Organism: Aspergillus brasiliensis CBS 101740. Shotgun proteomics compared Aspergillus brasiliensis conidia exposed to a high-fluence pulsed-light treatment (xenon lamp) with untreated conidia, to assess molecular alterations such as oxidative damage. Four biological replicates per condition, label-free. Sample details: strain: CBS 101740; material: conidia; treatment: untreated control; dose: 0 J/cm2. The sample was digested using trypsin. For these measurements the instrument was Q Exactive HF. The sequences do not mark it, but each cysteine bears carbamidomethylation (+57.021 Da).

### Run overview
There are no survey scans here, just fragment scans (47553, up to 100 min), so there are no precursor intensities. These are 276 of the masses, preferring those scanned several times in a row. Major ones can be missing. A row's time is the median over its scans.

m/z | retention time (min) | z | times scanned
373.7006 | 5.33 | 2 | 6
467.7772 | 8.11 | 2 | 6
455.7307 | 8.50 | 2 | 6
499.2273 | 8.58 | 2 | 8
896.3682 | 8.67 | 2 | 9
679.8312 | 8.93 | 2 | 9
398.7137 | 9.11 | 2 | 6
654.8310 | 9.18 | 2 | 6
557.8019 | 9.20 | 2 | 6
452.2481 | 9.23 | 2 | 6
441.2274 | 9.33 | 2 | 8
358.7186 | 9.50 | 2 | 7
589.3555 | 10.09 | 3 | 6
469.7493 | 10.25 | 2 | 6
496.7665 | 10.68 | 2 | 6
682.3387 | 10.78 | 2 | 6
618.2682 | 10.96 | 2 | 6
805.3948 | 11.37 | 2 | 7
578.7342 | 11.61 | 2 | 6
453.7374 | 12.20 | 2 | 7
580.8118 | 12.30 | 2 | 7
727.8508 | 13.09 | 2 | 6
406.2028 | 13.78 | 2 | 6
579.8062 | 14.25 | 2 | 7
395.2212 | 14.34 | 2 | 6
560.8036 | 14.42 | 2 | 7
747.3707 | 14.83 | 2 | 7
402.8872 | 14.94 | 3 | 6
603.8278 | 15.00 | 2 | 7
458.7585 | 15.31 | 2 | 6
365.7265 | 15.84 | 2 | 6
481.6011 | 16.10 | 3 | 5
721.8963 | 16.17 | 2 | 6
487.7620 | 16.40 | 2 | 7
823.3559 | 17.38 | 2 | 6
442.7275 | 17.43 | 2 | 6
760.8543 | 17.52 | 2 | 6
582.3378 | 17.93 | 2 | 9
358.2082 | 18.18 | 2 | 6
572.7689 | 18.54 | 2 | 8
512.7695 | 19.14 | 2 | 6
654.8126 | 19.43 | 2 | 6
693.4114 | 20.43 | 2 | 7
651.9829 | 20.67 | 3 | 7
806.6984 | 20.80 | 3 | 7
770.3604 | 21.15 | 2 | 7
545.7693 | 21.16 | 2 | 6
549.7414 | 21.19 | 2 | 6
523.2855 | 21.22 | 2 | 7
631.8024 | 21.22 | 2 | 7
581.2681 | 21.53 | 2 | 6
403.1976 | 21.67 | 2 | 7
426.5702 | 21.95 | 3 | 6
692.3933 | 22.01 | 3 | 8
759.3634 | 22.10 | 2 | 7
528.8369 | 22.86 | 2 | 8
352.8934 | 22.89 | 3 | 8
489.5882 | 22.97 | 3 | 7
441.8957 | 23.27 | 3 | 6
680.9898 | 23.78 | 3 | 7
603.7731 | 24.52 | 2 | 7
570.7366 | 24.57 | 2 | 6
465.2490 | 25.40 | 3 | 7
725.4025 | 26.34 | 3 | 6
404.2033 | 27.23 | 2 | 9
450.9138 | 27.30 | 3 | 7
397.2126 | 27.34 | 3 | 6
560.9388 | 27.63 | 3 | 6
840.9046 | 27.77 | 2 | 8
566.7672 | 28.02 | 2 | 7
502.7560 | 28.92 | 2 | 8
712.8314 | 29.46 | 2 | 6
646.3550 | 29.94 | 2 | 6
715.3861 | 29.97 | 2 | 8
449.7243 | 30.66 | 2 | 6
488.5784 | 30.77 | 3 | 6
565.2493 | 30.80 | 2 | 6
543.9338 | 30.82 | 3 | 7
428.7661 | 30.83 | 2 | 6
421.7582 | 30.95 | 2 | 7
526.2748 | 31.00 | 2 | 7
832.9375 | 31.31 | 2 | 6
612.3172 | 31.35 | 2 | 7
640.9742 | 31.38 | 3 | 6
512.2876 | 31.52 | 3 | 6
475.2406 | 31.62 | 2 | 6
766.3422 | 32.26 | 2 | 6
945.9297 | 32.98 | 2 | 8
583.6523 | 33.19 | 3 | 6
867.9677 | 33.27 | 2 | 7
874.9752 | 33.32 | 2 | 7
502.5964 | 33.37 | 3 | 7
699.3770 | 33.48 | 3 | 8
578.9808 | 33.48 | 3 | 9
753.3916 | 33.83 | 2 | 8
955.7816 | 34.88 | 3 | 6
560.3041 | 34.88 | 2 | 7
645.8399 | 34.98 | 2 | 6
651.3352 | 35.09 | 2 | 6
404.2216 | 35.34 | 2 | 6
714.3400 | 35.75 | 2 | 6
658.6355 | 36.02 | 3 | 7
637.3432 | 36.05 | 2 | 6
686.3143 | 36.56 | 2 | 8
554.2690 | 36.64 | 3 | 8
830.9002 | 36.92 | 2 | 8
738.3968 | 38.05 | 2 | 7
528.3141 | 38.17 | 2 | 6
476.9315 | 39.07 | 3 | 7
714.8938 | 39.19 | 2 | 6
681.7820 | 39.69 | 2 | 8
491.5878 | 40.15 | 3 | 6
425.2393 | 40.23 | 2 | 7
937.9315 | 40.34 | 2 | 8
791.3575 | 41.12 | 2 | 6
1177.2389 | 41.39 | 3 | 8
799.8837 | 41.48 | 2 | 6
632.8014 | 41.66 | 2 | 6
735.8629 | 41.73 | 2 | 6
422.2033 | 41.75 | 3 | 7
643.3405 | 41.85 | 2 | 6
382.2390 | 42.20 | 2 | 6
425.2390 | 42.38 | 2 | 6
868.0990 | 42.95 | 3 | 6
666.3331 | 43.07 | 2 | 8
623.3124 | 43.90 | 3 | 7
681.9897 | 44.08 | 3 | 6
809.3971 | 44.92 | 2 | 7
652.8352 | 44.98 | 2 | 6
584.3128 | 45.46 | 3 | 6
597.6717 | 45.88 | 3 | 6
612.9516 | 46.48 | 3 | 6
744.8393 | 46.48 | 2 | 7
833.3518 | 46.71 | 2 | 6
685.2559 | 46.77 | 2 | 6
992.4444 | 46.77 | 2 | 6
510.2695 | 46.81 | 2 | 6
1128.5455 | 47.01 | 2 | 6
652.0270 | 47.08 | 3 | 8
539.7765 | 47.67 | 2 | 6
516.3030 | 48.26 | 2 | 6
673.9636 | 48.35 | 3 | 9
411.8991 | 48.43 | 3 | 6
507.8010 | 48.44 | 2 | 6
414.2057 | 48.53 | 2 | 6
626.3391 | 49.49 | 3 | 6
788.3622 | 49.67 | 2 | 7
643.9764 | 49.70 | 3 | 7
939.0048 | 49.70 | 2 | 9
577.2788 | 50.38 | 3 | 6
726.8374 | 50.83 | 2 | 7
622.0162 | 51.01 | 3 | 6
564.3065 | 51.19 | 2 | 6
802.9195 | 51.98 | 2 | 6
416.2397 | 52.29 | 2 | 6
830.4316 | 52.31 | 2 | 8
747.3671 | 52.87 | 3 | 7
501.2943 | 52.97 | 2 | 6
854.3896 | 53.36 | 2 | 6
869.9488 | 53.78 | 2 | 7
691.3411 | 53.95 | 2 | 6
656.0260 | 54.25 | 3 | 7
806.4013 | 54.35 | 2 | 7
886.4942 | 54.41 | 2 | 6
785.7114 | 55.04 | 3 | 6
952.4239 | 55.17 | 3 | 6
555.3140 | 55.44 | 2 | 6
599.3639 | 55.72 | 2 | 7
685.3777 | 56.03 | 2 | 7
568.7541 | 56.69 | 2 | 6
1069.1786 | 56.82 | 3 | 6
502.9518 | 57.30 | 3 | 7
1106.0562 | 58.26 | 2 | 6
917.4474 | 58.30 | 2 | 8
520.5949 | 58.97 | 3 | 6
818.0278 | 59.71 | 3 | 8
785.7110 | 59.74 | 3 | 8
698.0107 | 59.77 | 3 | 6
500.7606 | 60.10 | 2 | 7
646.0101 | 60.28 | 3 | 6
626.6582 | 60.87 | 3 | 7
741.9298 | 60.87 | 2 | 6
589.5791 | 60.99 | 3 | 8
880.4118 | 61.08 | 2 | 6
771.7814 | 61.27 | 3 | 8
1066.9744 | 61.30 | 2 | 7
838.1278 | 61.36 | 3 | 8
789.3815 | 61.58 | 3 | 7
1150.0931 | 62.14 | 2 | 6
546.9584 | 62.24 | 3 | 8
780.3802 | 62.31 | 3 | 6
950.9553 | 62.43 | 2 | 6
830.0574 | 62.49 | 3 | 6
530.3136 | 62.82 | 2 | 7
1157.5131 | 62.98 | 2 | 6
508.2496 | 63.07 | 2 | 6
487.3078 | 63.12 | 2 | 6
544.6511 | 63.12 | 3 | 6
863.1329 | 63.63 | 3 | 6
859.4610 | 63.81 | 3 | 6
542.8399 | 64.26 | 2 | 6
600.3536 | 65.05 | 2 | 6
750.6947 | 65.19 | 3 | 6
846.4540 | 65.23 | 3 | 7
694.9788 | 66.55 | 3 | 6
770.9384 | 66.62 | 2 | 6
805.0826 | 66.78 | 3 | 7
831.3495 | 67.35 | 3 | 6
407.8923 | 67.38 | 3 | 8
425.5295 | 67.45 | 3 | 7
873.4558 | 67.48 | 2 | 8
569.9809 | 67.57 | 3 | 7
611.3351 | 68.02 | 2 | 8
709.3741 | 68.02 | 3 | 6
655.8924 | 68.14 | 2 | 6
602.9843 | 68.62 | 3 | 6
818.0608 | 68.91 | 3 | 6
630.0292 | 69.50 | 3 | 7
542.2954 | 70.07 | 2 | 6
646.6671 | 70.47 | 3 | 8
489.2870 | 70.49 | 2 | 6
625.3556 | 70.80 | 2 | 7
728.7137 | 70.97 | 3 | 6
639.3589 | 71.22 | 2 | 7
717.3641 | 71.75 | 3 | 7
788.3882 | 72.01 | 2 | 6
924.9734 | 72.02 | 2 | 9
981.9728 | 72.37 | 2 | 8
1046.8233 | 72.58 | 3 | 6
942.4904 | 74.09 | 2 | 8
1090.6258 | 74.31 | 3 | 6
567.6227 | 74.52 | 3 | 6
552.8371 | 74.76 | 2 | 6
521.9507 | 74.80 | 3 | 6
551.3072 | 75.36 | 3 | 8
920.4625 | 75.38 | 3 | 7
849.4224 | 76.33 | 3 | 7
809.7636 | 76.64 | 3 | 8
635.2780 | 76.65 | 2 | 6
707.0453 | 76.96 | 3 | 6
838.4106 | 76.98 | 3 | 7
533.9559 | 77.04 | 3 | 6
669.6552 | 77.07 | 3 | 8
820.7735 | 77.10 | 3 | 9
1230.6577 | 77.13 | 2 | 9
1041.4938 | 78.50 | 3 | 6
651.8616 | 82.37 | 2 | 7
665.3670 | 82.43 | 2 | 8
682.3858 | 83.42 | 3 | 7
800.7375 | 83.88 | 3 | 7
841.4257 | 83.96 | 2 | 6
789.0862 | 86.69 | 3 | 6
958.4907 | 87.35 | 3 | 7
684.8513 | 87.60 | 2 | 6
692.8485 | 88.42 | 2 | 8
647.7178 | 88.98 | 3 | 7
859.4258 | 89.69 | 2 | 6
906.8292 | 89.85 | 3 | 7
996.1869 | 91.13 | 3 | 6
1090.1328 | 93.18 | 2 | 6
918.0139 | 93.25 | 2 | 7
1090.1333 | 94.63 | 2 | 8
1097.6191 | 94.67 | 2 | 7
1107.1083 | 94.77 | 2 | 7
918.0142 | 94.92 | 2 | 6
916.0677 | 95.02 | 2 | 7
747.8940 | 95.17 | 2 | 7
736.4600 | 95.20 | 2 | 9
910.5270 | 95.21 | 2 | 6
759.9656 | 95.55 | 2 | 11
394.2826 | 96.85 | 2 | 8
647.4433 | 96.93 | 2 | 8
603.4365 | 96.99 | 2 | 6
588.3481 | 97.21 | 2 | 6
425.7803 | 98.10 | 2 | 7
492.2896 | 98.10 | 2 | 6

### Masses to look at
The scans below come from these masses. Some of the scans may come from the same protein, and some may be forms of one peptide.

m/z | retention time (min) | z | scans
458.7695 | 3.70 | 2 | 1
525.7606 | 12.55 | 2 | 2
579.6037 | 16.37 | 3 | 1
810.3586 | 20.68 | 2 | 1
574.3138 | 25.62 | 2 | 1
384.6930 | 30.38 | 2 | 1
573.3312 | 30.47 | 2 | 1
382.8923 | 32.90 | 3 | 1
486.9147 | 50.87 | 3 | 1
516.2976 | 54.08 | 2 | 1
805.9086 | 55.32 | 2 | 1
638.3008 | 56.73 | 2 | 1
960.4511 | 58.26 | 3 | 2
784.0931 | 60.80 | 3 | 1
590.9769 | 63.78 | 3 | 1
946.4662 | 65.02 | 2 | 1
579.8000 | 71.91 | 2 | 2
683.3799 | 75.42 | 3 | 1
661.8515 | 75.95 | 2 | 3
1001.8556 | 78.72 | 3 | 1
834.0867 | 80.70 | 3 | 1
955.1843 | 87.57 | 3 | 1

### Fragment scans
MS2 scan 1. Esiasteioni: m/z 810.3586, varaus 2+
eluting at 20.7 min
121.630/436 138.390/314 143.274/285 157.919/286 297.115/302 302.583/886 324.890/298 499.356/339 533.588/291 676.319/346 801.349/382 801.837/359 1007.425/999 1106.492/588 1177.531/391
Peak assignments: [(676.319, "y6"), (1007.425, "y9 +TDD"), (1106.492, "y10 +V"), (1177.531, "y11 +A"), (297.115, "b3-NH3"), (801.349, "parent-H2O++"), (801.837, "parent-NH3++")]
Leading candidate: QANEAVTDDVGESER (0.90)

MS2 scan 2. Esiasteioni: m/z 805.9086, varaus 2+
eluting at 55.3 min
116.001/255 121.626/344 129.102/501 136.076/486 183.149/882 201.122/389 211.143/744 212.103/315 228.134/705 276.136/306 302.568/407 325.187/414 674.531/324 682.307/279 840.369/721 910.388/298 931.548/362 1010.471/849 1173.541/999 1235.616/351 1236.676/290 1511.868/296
Peak assignments: [(682.307, "y6"), (840.369, "y8 +SA"), (1010.471, "y10 +GI"), (1173.541, "y11 +Y"), (228.134, "b2 +IN"), (325.187, "b3 +P"), (129.102, "y1-H2O"), (183.149, "internal PI-CO"), (201.122, "internal IS"), (211.143, "internal PI"), (212.103, "internal NP"), (136.076, "imm Y")]
Leading candidate: INPIYGISAEGYEGK (0.90)

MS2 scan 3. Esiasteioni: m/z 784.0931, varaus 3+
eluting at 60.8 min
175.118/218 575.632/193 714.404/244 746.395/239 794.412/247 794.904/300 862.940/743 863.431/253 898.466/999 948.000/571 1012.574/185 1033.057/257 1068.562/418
Peak assignments: [(175.118, "y1 +R"), (714.404, "y14++"), (794.412, "y15++ +C"), (862.940, "y16++ +H"), (898.466, "y17++ +A"), (948.000, "y18++ +V"), (1033.057, "y20++ +GI"), (1068.562, "y21++ +A"), (746.395, "b15++")]
Leading candidate: LTAGIVAHCGLGLLDETAAGVRR (0.90)

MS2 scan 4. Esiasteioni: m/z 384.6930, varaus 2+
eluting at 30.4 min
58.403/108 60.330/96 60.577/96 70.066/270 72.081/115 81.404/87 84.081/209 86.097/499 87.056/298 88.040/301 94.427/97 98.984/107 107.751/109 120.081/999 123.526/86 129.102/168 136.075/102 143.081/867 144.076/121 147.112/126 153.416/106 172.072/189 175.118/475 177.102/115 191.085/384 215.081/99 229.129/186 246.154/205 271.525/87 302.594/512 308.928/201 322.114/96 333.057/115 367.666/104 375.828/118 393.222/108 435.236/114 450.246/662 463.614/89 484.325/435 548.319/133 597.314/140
Peak assignments: [(175.118, "y1 +R"), (246.154, "y2 +A"), (393.222, "y3 +F"), (450.246, "y4 +G"), (597.314, "y5 +F"), (172.072, "b2 +NG"), (229.129, "y2-NH3"), (87.056, "a1"), (144.076, "a2"), (120.081, "imm F")]
Leading candidate: NGFGFAR (0.99)

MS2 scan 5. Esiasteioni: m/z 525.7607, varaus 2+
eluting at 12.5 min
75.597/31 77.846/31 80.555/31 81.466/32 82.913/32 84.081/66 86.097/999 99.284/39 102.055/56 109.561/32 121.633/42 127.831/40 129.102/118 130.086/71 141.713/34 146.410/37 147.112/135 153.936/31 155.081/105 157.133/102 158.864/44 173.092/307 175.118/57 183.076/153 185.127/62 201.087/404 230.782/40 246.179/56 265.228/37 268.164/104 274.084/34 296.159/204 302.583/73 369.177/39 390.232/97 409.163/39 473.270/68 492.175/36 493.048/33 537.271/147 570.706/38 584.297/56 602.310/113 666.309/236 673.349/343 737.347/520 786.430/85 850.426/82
Peak assignments: [(147.112, "y1 +K"), (246.179, "y2 +V"), (390.232, "y4 +GS"), (537.271, "y5 +M(+15.99)"), (666.309, "y6 +E"), (737.347, "y7 +A"), (369.177, "y7++"), (850.426, "y8 +I"), (201.087, "b2 +EA"), (129.102, "y1-H2O"), (130.086, "y1-NH3"), (473.270, "y5-CH4SO"), (602.310, "y6-CH4SO"), (673.349, "y7-CH4SO"), (786.430, "y8-CH4SO"), (183.076, "b2-H2O"), (296.159, "b3-H2O"), (102.055, "a1"), (173.092, "a2"), (157.133, "internal AI-CO"), (185.127, "internal AI"), (84.081, "imm K-NH3"), (86.097, "imm L/I")]
Leading candidate: EAIAEM(+15.99)GSVK (0.99)

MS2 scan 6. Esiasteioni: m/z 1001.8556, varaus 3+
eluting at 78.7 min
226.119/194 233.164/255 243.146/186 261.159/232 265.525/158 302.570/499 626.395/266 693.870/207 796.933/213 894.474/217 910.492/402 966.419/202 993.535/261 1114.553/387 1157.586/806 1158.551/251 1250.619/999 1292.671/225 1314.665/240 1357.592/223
Peak assignments: [(894.474, "y7"), (910.492, "y15++"), (1157.586, "y19++"), (1250.619, "y20++ +W"), (1314.665, "y21++ +K"), (261.159, "b2 +LF"), (243.146, "b2-H2O"), (233.164, "a2")]
Leading candidate: LFNKWSYEDVEIRDISLTDYVQIR at M+1 (0.85)

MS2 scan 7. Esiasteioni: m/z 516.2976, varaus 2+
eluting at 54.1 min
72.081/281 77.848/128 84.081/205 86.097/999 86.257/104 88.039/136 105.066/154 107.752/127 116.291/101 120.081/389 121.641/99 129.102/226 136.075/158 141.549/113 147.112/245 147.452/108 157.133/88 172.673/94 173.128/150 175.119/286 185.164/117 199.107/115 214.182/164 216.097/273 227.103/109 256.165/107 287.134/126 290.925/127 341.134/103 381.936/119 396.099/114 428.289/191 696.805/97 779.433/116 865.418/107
Peak assignments: [(147.112, "y1 +K"), (428.289, "y4 +PAL"), (216.097, "b2 +SQ"), (287.134, "b3 +A"), (129.102, "y1-H2O"), (84.081, "imm K-NH3"), (86.097, "imm L/I"), (120.081, "imm F")]
Leading candidate: SQAFGLPALK (0.60)

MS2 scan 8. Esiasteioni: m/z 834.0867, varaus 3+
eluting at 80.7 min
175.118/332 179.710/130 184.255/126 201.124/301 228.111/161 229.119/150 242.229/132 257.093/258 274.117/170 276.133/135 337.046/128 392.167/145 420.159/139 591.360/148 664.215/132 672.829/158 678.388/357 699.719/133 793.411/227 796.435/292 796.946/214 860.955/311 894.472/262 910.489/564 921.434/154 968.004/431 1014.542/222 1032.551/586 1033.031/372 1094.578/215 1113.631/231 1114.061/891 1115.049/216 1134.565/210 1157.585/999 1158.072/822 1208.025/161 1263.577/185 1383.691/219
Peak assignments: [(175.118, "y1 +R"), (678.388, "y5"), (793.411, "y6 +D"), (894.472, "y7 +T"), (1094.578, "y9 +SL"), (796.435, "y13++"), (860.955, "y14++ +E"), (910.489, "y15++ +V"), (968.004, "y16++ +D"), (1032.551, "y17++ +E"), (1114.061, "y18++ +Y"), (1157.585, "y19++ +S"), (274.117, "b2 +WS"), (201.124, "internal IS"), (229.119, "internal VE")]
Leading candidate: WSYEDVEIRDISLTDYVQIR (0.99)

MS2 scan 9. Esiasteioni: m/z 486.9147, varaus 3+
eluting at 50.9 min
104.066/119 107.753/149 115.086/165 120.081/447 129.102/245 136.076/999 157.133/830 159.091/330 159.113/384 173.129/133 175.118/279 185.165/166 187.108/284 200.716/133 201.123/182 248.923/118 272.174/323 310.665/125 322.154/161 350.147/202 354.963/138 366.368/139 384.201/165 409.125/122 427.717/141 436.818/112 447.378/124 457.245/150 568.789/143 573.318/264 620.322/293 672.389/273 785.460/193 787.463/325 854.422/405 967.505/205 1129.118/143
Peak assignments: [(175.118, "y1 +R"), (272.174, "y2 +P"), (620.322, "y6"), (310.665, "y6++"), (384.201, "y7++ +F"), (854.422, "y8 +S"), (427.717, "y8++"), (967.505, "y9 +I"), (568.789, "y10-NH3++"), (115.086, "a2"), (173.129, "internal IS-CO"), (201.123, "internal IS"), (322.154, "internal YW-CO"), (350.147, "internal YW"), (120.081, "imm F"), (136.076, "imm Y"), (159.091, "imm W")]
Leading candidate: AAYWISFGPHGPR (0.99)

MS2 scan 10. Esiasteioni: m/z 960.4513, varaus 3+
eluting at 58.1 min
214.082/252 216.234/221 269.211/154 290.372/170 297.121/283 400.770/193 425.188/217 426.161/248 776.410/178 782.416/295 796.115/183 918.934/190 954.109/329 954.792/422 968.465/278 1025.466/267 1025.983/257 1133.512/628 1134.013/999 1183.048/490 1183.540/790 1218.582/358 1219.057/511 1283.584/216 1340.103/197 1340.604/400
Peak assignments: [(1025.466, "y17++"), (1133.512, "y19++ +TD"), (1183.048, "y20++ +V"), (1218.582, "y21++ +A"), (1340.103, "y23++ +NE"), (297.121, "b3-NH3"), (426.161, "b4-NH3"), (954.109, "parent-H2O+++"), (1134.013, "y19++ isotope"), (1183.540, "y20++ isotope"), (1340.604, "y23++ isotope")]
Leading candidate: QANEAVTDDVGESERCPVVLEEEFR at M+1 (0.55)

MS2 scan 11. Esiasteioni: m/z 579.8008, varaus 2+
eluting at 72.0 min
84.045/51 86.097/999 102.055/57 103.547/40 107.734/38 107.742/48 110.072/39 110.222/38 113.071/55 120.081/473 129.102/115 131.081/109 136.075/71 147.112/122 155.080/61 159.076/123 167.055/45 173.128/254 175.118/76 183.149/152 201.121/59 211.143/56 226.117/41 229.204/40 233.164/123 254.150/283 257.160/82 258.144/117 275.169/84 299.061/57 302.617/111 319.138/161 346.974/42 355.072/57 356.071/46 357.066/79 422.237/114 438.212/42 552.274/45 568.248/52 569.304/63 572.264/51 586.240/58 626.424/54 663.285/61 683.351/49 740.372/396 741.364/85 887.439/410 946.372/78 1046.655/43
Peak assignments: [(147.112, "y1 +K"), (275.169, "y2 +Q"), (422.237, "y3 +F"), (569.304, "y4 +F"), (683.351, "y5 +N"), (740.372, "y6 +G"), (887.439, "y7 +F"), (159.076, "b2 +AS"), (129.102, "y1-H2O"), (257.160, "y2-H2O"), (258.144, "y2-NH3"), (254.150, "b3-H2O"), (131.081, "a2"), (173.128, "internal SL-CO"), (201.121, "internal SL"), (319.138, "internal FGN"), (84.045, "imm Q-NH3"), (86.097, "imm L/I"), (120.081, "imm F")]
Leading candidate: ASLFGNFFQK (0.99)

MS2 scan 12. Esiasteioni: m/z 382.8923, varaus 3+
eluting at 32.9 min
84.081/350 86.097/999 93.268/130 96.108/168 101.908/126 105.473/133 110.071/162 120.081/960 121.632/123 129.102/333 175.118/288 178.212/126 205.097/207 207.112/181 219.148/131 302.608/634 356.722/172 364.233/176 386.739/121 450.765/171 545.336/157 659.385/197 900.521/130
Peak assignments: [(175.118, "y1 +R"), (545.336, "y4 +KLE"), (659.385, "y5 +N"), (386.739, "y6++ +L"), (900.521, "y8 +GA"), (450.765, "y8++"), (219.148, "a2"), (205.097, "internal FG"), (84.081, "imm K-NH3"), (86.097, "imm L/I"), (120.081, "imm F")]
Leading candidate: VFGALNKLER (0.99)

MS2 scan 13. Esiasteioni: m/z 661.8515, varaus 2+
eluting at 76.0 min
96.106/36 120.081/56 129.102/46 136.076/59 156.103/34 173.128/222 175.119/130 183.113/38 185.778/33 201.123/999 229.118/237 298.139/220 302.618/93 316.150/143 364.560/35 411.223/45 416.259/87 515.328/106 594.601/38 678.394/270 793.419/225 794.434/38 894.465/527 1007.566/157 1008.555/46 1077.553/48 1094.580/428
Relative to scan 8, this peptide measures about 1177.55 Da lighter. Shared peaks include that scan's y1, y5, y6, y7 and y9.
Peak assignments: [(175.119, "y1 +R"), (416.259, "y3 +QI"), (515.328, "y4 +V"), (678.394, "y5 +Y"), (793.419, "y6 +D"), (894.465, "y7 +T"), (1094.580, "y9 +SL"), (229.118, "b2 +DI"), (316.150, "b3 +S"), (1077.553, "y9-NH3"), (298.139, "b3-H2O"), (411.223, "b4-H2O"), (201.123, "a2"), (136.076, "imm Y")]
Leading candidate: DISLTDYVQIR (0.99)

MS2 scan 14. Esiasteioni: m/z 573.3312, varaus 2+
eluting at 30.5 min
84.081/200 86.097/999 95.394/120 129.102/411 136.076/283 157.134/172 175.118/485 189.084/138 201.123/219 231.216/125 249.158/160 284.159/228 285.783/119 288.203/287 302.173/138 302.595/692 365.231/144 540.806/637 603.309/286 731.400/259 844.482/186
Peak assignments: [(175.118, "y1 +R"), (288.203, "y2 +L"), (603.309, "y5 +DAE"), (731.400, "y6 +K"), (844.482, "y7 +L"), (189.084, "b2 +TS"), (302.173, "b3 +L"), (284.159, "b3-H2O"), (201.123, "internal SL"), (84.081, "imm K-NH3"), (86.097, "imm L/I")]
Leading candidate: TSLLKDAELR (0.95)

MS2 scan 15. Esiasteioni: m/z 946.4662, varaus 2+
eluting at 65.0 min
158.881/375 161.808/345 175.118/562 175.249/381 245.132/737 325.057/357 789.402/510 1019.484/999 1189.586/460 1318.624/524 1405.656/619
Peak assignments: [(175.118, "y1 +R"), (789.402, "y6"), (1019.484, "y8 +TE"), (1189.586, "y10 +GI"), (1318.624, "y11 +E"), (1405.656, "y12 +S"), (245.132, "b2 +LM")]
Leading candidate: LMIESEGITENVQSWR (0.90)

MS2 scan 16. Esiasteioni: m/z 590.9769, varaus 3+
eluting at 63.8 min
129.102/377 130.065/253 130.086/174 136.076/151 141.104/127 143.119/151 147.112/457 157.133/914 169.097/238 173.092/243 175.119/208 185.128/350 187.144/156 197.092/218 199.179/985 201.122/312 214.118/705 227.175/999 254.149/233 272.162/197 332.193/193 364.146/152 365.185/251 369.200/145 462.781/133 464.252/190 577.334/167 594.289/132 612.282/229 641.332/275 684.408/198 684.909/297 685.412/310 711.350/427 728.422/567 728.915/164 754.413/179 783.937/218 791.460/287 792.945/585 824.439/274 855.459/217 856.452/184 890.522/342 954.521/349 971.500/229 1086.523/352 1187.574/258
Peak assignments: [(175.119, "y1 +R"), (369.200, "y3 +HG"), (612.282, "y5 +NE"), (711.350, "y6 +V"), (824.439, "y7 +L"), (971.500, "y8 +F"), (1086.523, "y9 +D"), (1187.574, "y10 +T"), (594.289, "y10++"), (214.118, "b2 +VN"), (197.092, "b2-NH3"), (254.149, "internal VTA-H2O"), (272.162, "internal VTA"), (364.146, "internal TDF")]
Leading candidate: VNVTAVTDFLVNEHGR (0.99)

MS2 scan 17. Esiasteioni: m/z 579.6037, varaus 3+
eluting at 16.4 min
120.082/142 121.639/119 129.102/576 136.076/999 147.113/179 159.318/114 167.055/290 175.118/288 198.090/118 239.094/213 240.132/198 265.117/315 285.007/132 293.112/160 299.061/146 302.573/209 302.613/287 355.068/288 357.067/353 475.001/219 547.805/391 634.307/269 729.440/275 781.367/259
Peak assignments: -
Leading candidate: none found

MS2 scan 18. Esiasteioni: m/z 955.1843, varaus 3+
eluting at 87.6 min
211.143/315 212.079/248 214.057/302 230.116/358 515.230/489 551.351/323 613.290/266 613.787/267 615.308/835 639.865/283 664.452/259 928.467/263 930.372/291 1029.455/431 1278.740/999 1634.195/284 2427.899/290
Peak assignments: [(615.308, "y5"), (1278.740, "y11"), (1029.455, "b9"), (211.143, "internal IP"), (551.351, "internal PLIVQ")]
Leading candidate: M(+15.99)VDPEENVVLTQVIPLIVQIPNQEK at M+2 (0.55)

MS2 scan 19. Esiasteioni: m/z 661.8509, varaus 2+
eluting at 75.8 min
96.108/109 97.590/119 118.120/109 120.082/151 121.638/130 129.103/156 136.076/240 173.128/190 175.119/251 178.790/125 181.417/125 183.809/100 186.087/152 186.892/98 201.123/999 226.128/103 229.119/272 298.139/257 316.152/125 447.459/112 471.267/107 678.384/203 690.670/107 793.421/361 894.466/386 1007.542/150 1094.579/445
The same precursor as scan 13 and at about the same time. Recurring here: scan 13's b2, b3, y1, y5, y6, y7 and y9.
Peak assignments: [(175.119, "y1 +R"), (678.384, "y5"), (793.421, "y6 +D"), (894.466, "y7 +T"), (1007.542, "y8 +L"), (1094.579, "y9 +S"), (229.119, "b2 +DI"), (316.152, "b3 +S"), (298.139, "b3-H2O"), (201.123, "a2"), (136.076, "imm Y")]
Leading candidate: DISLTDYVQIR (0.99)

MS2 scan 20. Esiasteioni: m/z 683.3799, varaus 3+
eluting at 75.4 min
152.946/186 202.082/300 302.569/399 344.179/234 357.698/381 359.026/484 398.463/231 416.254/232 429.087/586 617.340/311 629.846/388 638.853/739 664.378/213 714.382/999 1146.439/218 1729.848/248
Peak assignments: [(617.340, "y7"), (714.382, "y8 +P"), (357.698, "y8++"), (638.853, "y14++"), (202.082, "b2 +SN"), (629.846, "y14-H2O++"), (344.179, "internal ITE")]
Leading candidate: SNITELLPPGTPLPGAAATAR at M+1 (0.60)

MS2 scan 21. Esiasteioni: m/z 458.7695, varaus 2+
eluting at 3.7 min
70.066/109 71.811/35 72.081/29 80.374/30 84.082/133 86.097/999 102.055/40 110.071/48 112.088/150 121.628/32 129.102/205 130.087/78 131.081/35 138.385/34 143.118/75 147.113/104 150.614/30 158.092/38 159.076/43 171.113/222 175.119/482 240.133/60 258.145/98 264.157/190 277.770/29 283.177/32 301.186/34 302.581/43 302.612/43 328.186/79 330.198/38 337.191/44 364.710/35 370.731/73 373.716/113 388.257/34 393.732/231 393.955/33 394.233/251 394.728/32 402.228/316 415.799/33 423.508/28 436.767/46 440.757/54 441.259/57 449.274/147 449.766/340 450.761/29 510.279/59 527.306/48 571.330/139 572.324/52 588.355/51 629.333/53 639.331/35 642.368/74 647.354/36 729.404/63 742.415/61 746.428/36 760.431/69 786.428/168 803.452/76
Peak assignments: [(175.119, "y1 +R"), (588.355, "y5"), (330.198, "y6++ +A"), (746.428, "y7 +S"), (373.716, "y7++"), (803.452, "y8 +G"), (402.228, "y8++"), (171.113, "b2 +IG"), (258.145, "b3 +S"), (742.415, "b8"), (158.092, "y1-NH3"), (571.330, "y5-NH3"), (642.368, "y6-NH3"), (729.404, "y7-NH3"), (364.710, "y7-H2O++"), (786.428, "y8-NH3"), (240.133, "b3-H2O"), (143.118, "a2"), (449.766, "parent-H2O++"), (131.081, "internal SA-CO"), (159.076, "internal SA"), (72.081, "imm V"), (86.097, "imm L/I"), (112.088, "imm R-NH3")]
Leading candidate: IGSAGTVRR (0.80)

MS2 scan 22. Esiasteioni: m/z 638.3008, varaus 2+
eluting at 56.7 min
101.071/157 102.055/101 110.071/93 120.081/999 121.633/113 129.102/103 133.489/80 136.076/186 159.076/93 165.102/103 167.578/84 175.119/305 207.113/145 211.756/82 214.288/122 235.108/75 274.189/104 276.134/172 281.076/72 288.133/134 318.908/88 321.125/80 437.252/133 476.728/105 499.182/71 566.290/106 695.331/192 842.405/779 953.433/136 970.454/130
Peak assignments: [(175.119, "y1 +R"), (274.189, "y2 +V"), (437.252, "y3 +Y"), (566.290, "y4 +E"), (695.331, "y5 +E"), (842.405, "y6 +F"), (970.454, "y7 +Q"), (159.076, "b2 +AS"), (953.433, "y7-NH3"), (476.728, "y7-H2O++"), (288.133, "b3-H2O"), (207.113, "internal SF-CO"), (235.108, "internal SF"), (276.134, "internal FQ"), (101.071, "imm Q"), (102.055, "imm E"), (120.081, "imm F"), (136.076, "imm Y")]
Leading candidate: ASFQFEEYVR (0.90)

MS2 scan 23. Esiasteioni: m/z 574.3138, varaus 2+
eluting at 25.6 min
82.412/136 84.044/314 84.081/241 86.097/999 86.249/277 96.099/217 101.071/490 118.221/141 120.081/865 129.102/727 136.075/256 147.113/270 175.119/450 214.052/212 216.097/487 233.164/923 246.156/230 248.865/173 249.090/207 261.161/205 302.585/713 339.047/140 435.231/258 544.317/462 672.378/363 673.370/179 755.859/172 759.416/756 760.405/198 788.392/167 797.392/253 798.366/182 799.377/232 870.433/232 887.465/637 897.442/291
Peak assignments: [(175.119, "y1 +R"), (246.156, "y2 +A"), (544.317, "y5 +GQL"), (672.378, "y6 +Q"), (759.416, "y7 +S"), (887.465, "y8 +Q"), (261.161, "b2 +FL"), (870.433, "y8-NH3"), (435.231, "y8-H2O++"), (233.164, "a2"), (216.097, "internal QS"), (84.044, "imm Q-NH3"), (86.097, "imm L/I"), (101.071, "imm Q"), (120.081, "imm F")]
Leading candidate: FLQSQGQLAR (0.99)

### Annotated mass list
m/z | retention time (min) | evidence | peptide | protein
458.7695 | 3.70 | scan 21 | IGSAGTVRR (uncertain) | Small ribosomal subunit protein uS7 domain-containing protein (A0A1L9URN2), if the peptide is right
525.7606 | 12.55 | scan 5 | EAIAEM(+15.99)GSVK | Small ribosomal subunit protein uS7 domain-containing protein (A0A1L9URN2)
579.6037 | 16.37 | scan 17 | unassigned | -
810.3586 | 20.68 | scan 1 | QANEAVTDDVGESER | dihydroneopterin aldolase (A0A1L9UK33)
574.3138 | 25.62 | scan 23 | FLQSQGQLAR | DUF1750-domain-containing protein (A0A1L9V0W6)
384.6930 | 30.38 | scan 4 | NGFGFAR | Zn(2)-C6 fungal-type domain-containing protein (A0A1L9UJ56)
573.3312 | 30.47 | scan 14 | TSLLKDAELR | DUF1750-domain-containing protein (A0A1L9V0W6)
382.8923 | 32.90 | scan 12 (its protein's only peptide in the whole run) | VFGALNKLER | GST C-terminal domain-containing protein (A0A1L9U8J3) (rests on one peptide)
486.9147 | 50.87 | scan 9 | AAYWISFGPHGPR | Cytochrome c oxidase polypeptide V (A0A1L9V022)
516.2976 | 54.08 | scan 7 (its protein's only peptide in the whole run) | SQAFGLPALK (uncertain) | Signal peptidase subunit 3 (A0A1L9UCM8), if the peptide is right (rests on one peptide)
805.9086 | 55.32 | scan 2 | INPIYGISAEGYEGK | Cytochrome c oxidase polypeptide V (A0A1L9V022)
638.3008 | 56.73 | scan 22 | ASFQFEEYVR | Chromatin remodeling complex subunit (A0A1L9UU70)
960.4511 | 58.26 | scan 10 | QANEAVTDDVGESERCPVVLEEEFR at M+1 (uncertain) | dihydroneopterin aldolase (A0A1L9UK33), if the peptide is right
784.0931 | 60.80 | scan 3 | LTAGIVAHCGLGLLDETAAGVRR | dihydroneopterin aldolase (A0A1L9UK33)
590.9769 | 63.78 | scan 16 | VNVTAVTDFLVNEHGR | Chromatin remodeling complex subunit (A0A1L9UU70)
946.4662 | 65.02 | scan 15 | LMIESEGITENVQSWR | Zn(2)-C6 fungal-type domain-containing protein (A0A1L9UJ56)
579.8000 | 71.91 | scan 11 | ASLFGNFFQK | PH domain-containing protein (A0A1L9UT24)
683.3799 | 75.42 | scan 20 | SNITELLPPGTPLPGAAATAR at M+1 (uncertain) | Chromatin remodeling complex subunit (A0A1L9UU70), if the peptide is right
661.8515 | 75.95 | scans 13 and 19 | DISLTDYVQIR | Small ribosomal subunit protein uS7 domain-containing protein (A0A1L9URN2)
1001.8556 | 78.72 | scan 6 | LFNKWSYEDVEIRDISLTDYVQIR at M+1 | Small ribosomal subunit protein uS7 domain-containing protein (A0A1L9URN2)
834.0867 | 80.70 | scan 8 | WSYEDVEIRDISLTDYVQIR | Small ribosomal subunit protein uS7 domain-containing protein (A0A1L9URN2)
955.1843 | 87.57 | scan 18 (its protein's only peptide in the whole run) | M(+15.99)VDPEENVVLTQVIPLIVQIPNQEK at M+2 (uncertain) | Importin N-terminal domain-containing protein (A0A1L9UL21), if the peptide is right (rests on one peptide)

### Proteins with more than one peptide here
- Scans 1 and 3: 2 peptides of dihydroneopterin aldolase (ASPBRDRAFT_125285, A0A1L9UK33). These scans cover residues 118-140 and 210-224 of its 350 residues. Scan 10 may belong here too.
- Scans 2 and 9: 2 peptides of Cytochrome c oxidase polypeptide V (ASPBRDRAFT_36349, A0A1L9V022). These scans cover residues 103-115 and 172-186 of its 197 residues.
- Scans 4 and 15: 2 peptides of Zn(2)-C6 fungal-type domain-containing protein (ASPBRDRAFT_54896, A0A1L9UJ56). These scans cover residues 55-61 and 240-255 of its 1069 residues.
- Scans 5, 6, 8, 13 and 19: 4 peptides of Small ribosomal subunit protein uS7 domain-containing protein (ASPBRDRAFT_72734, A0A1L9URN2). These scans cover residues 22-55 of its 215 residues. Scan 21 may belong here too.
- Scans 14 and 23: 2 peptides of DUF1750-domain-containing protein (ASPBRDRAFT_113545, A0A1L9V0W6). These scans cover residues 179-188 and 398-407 of its 665 residues.
- Scans 16 and 22: 2 peptides of Chromatin remodeling complex subunit (ASPBRDRAFT_193930, A0A1L9UU70). These scans cover residues 226-241 and 394-403 of its 668 residues. Scan 20 may belong here too.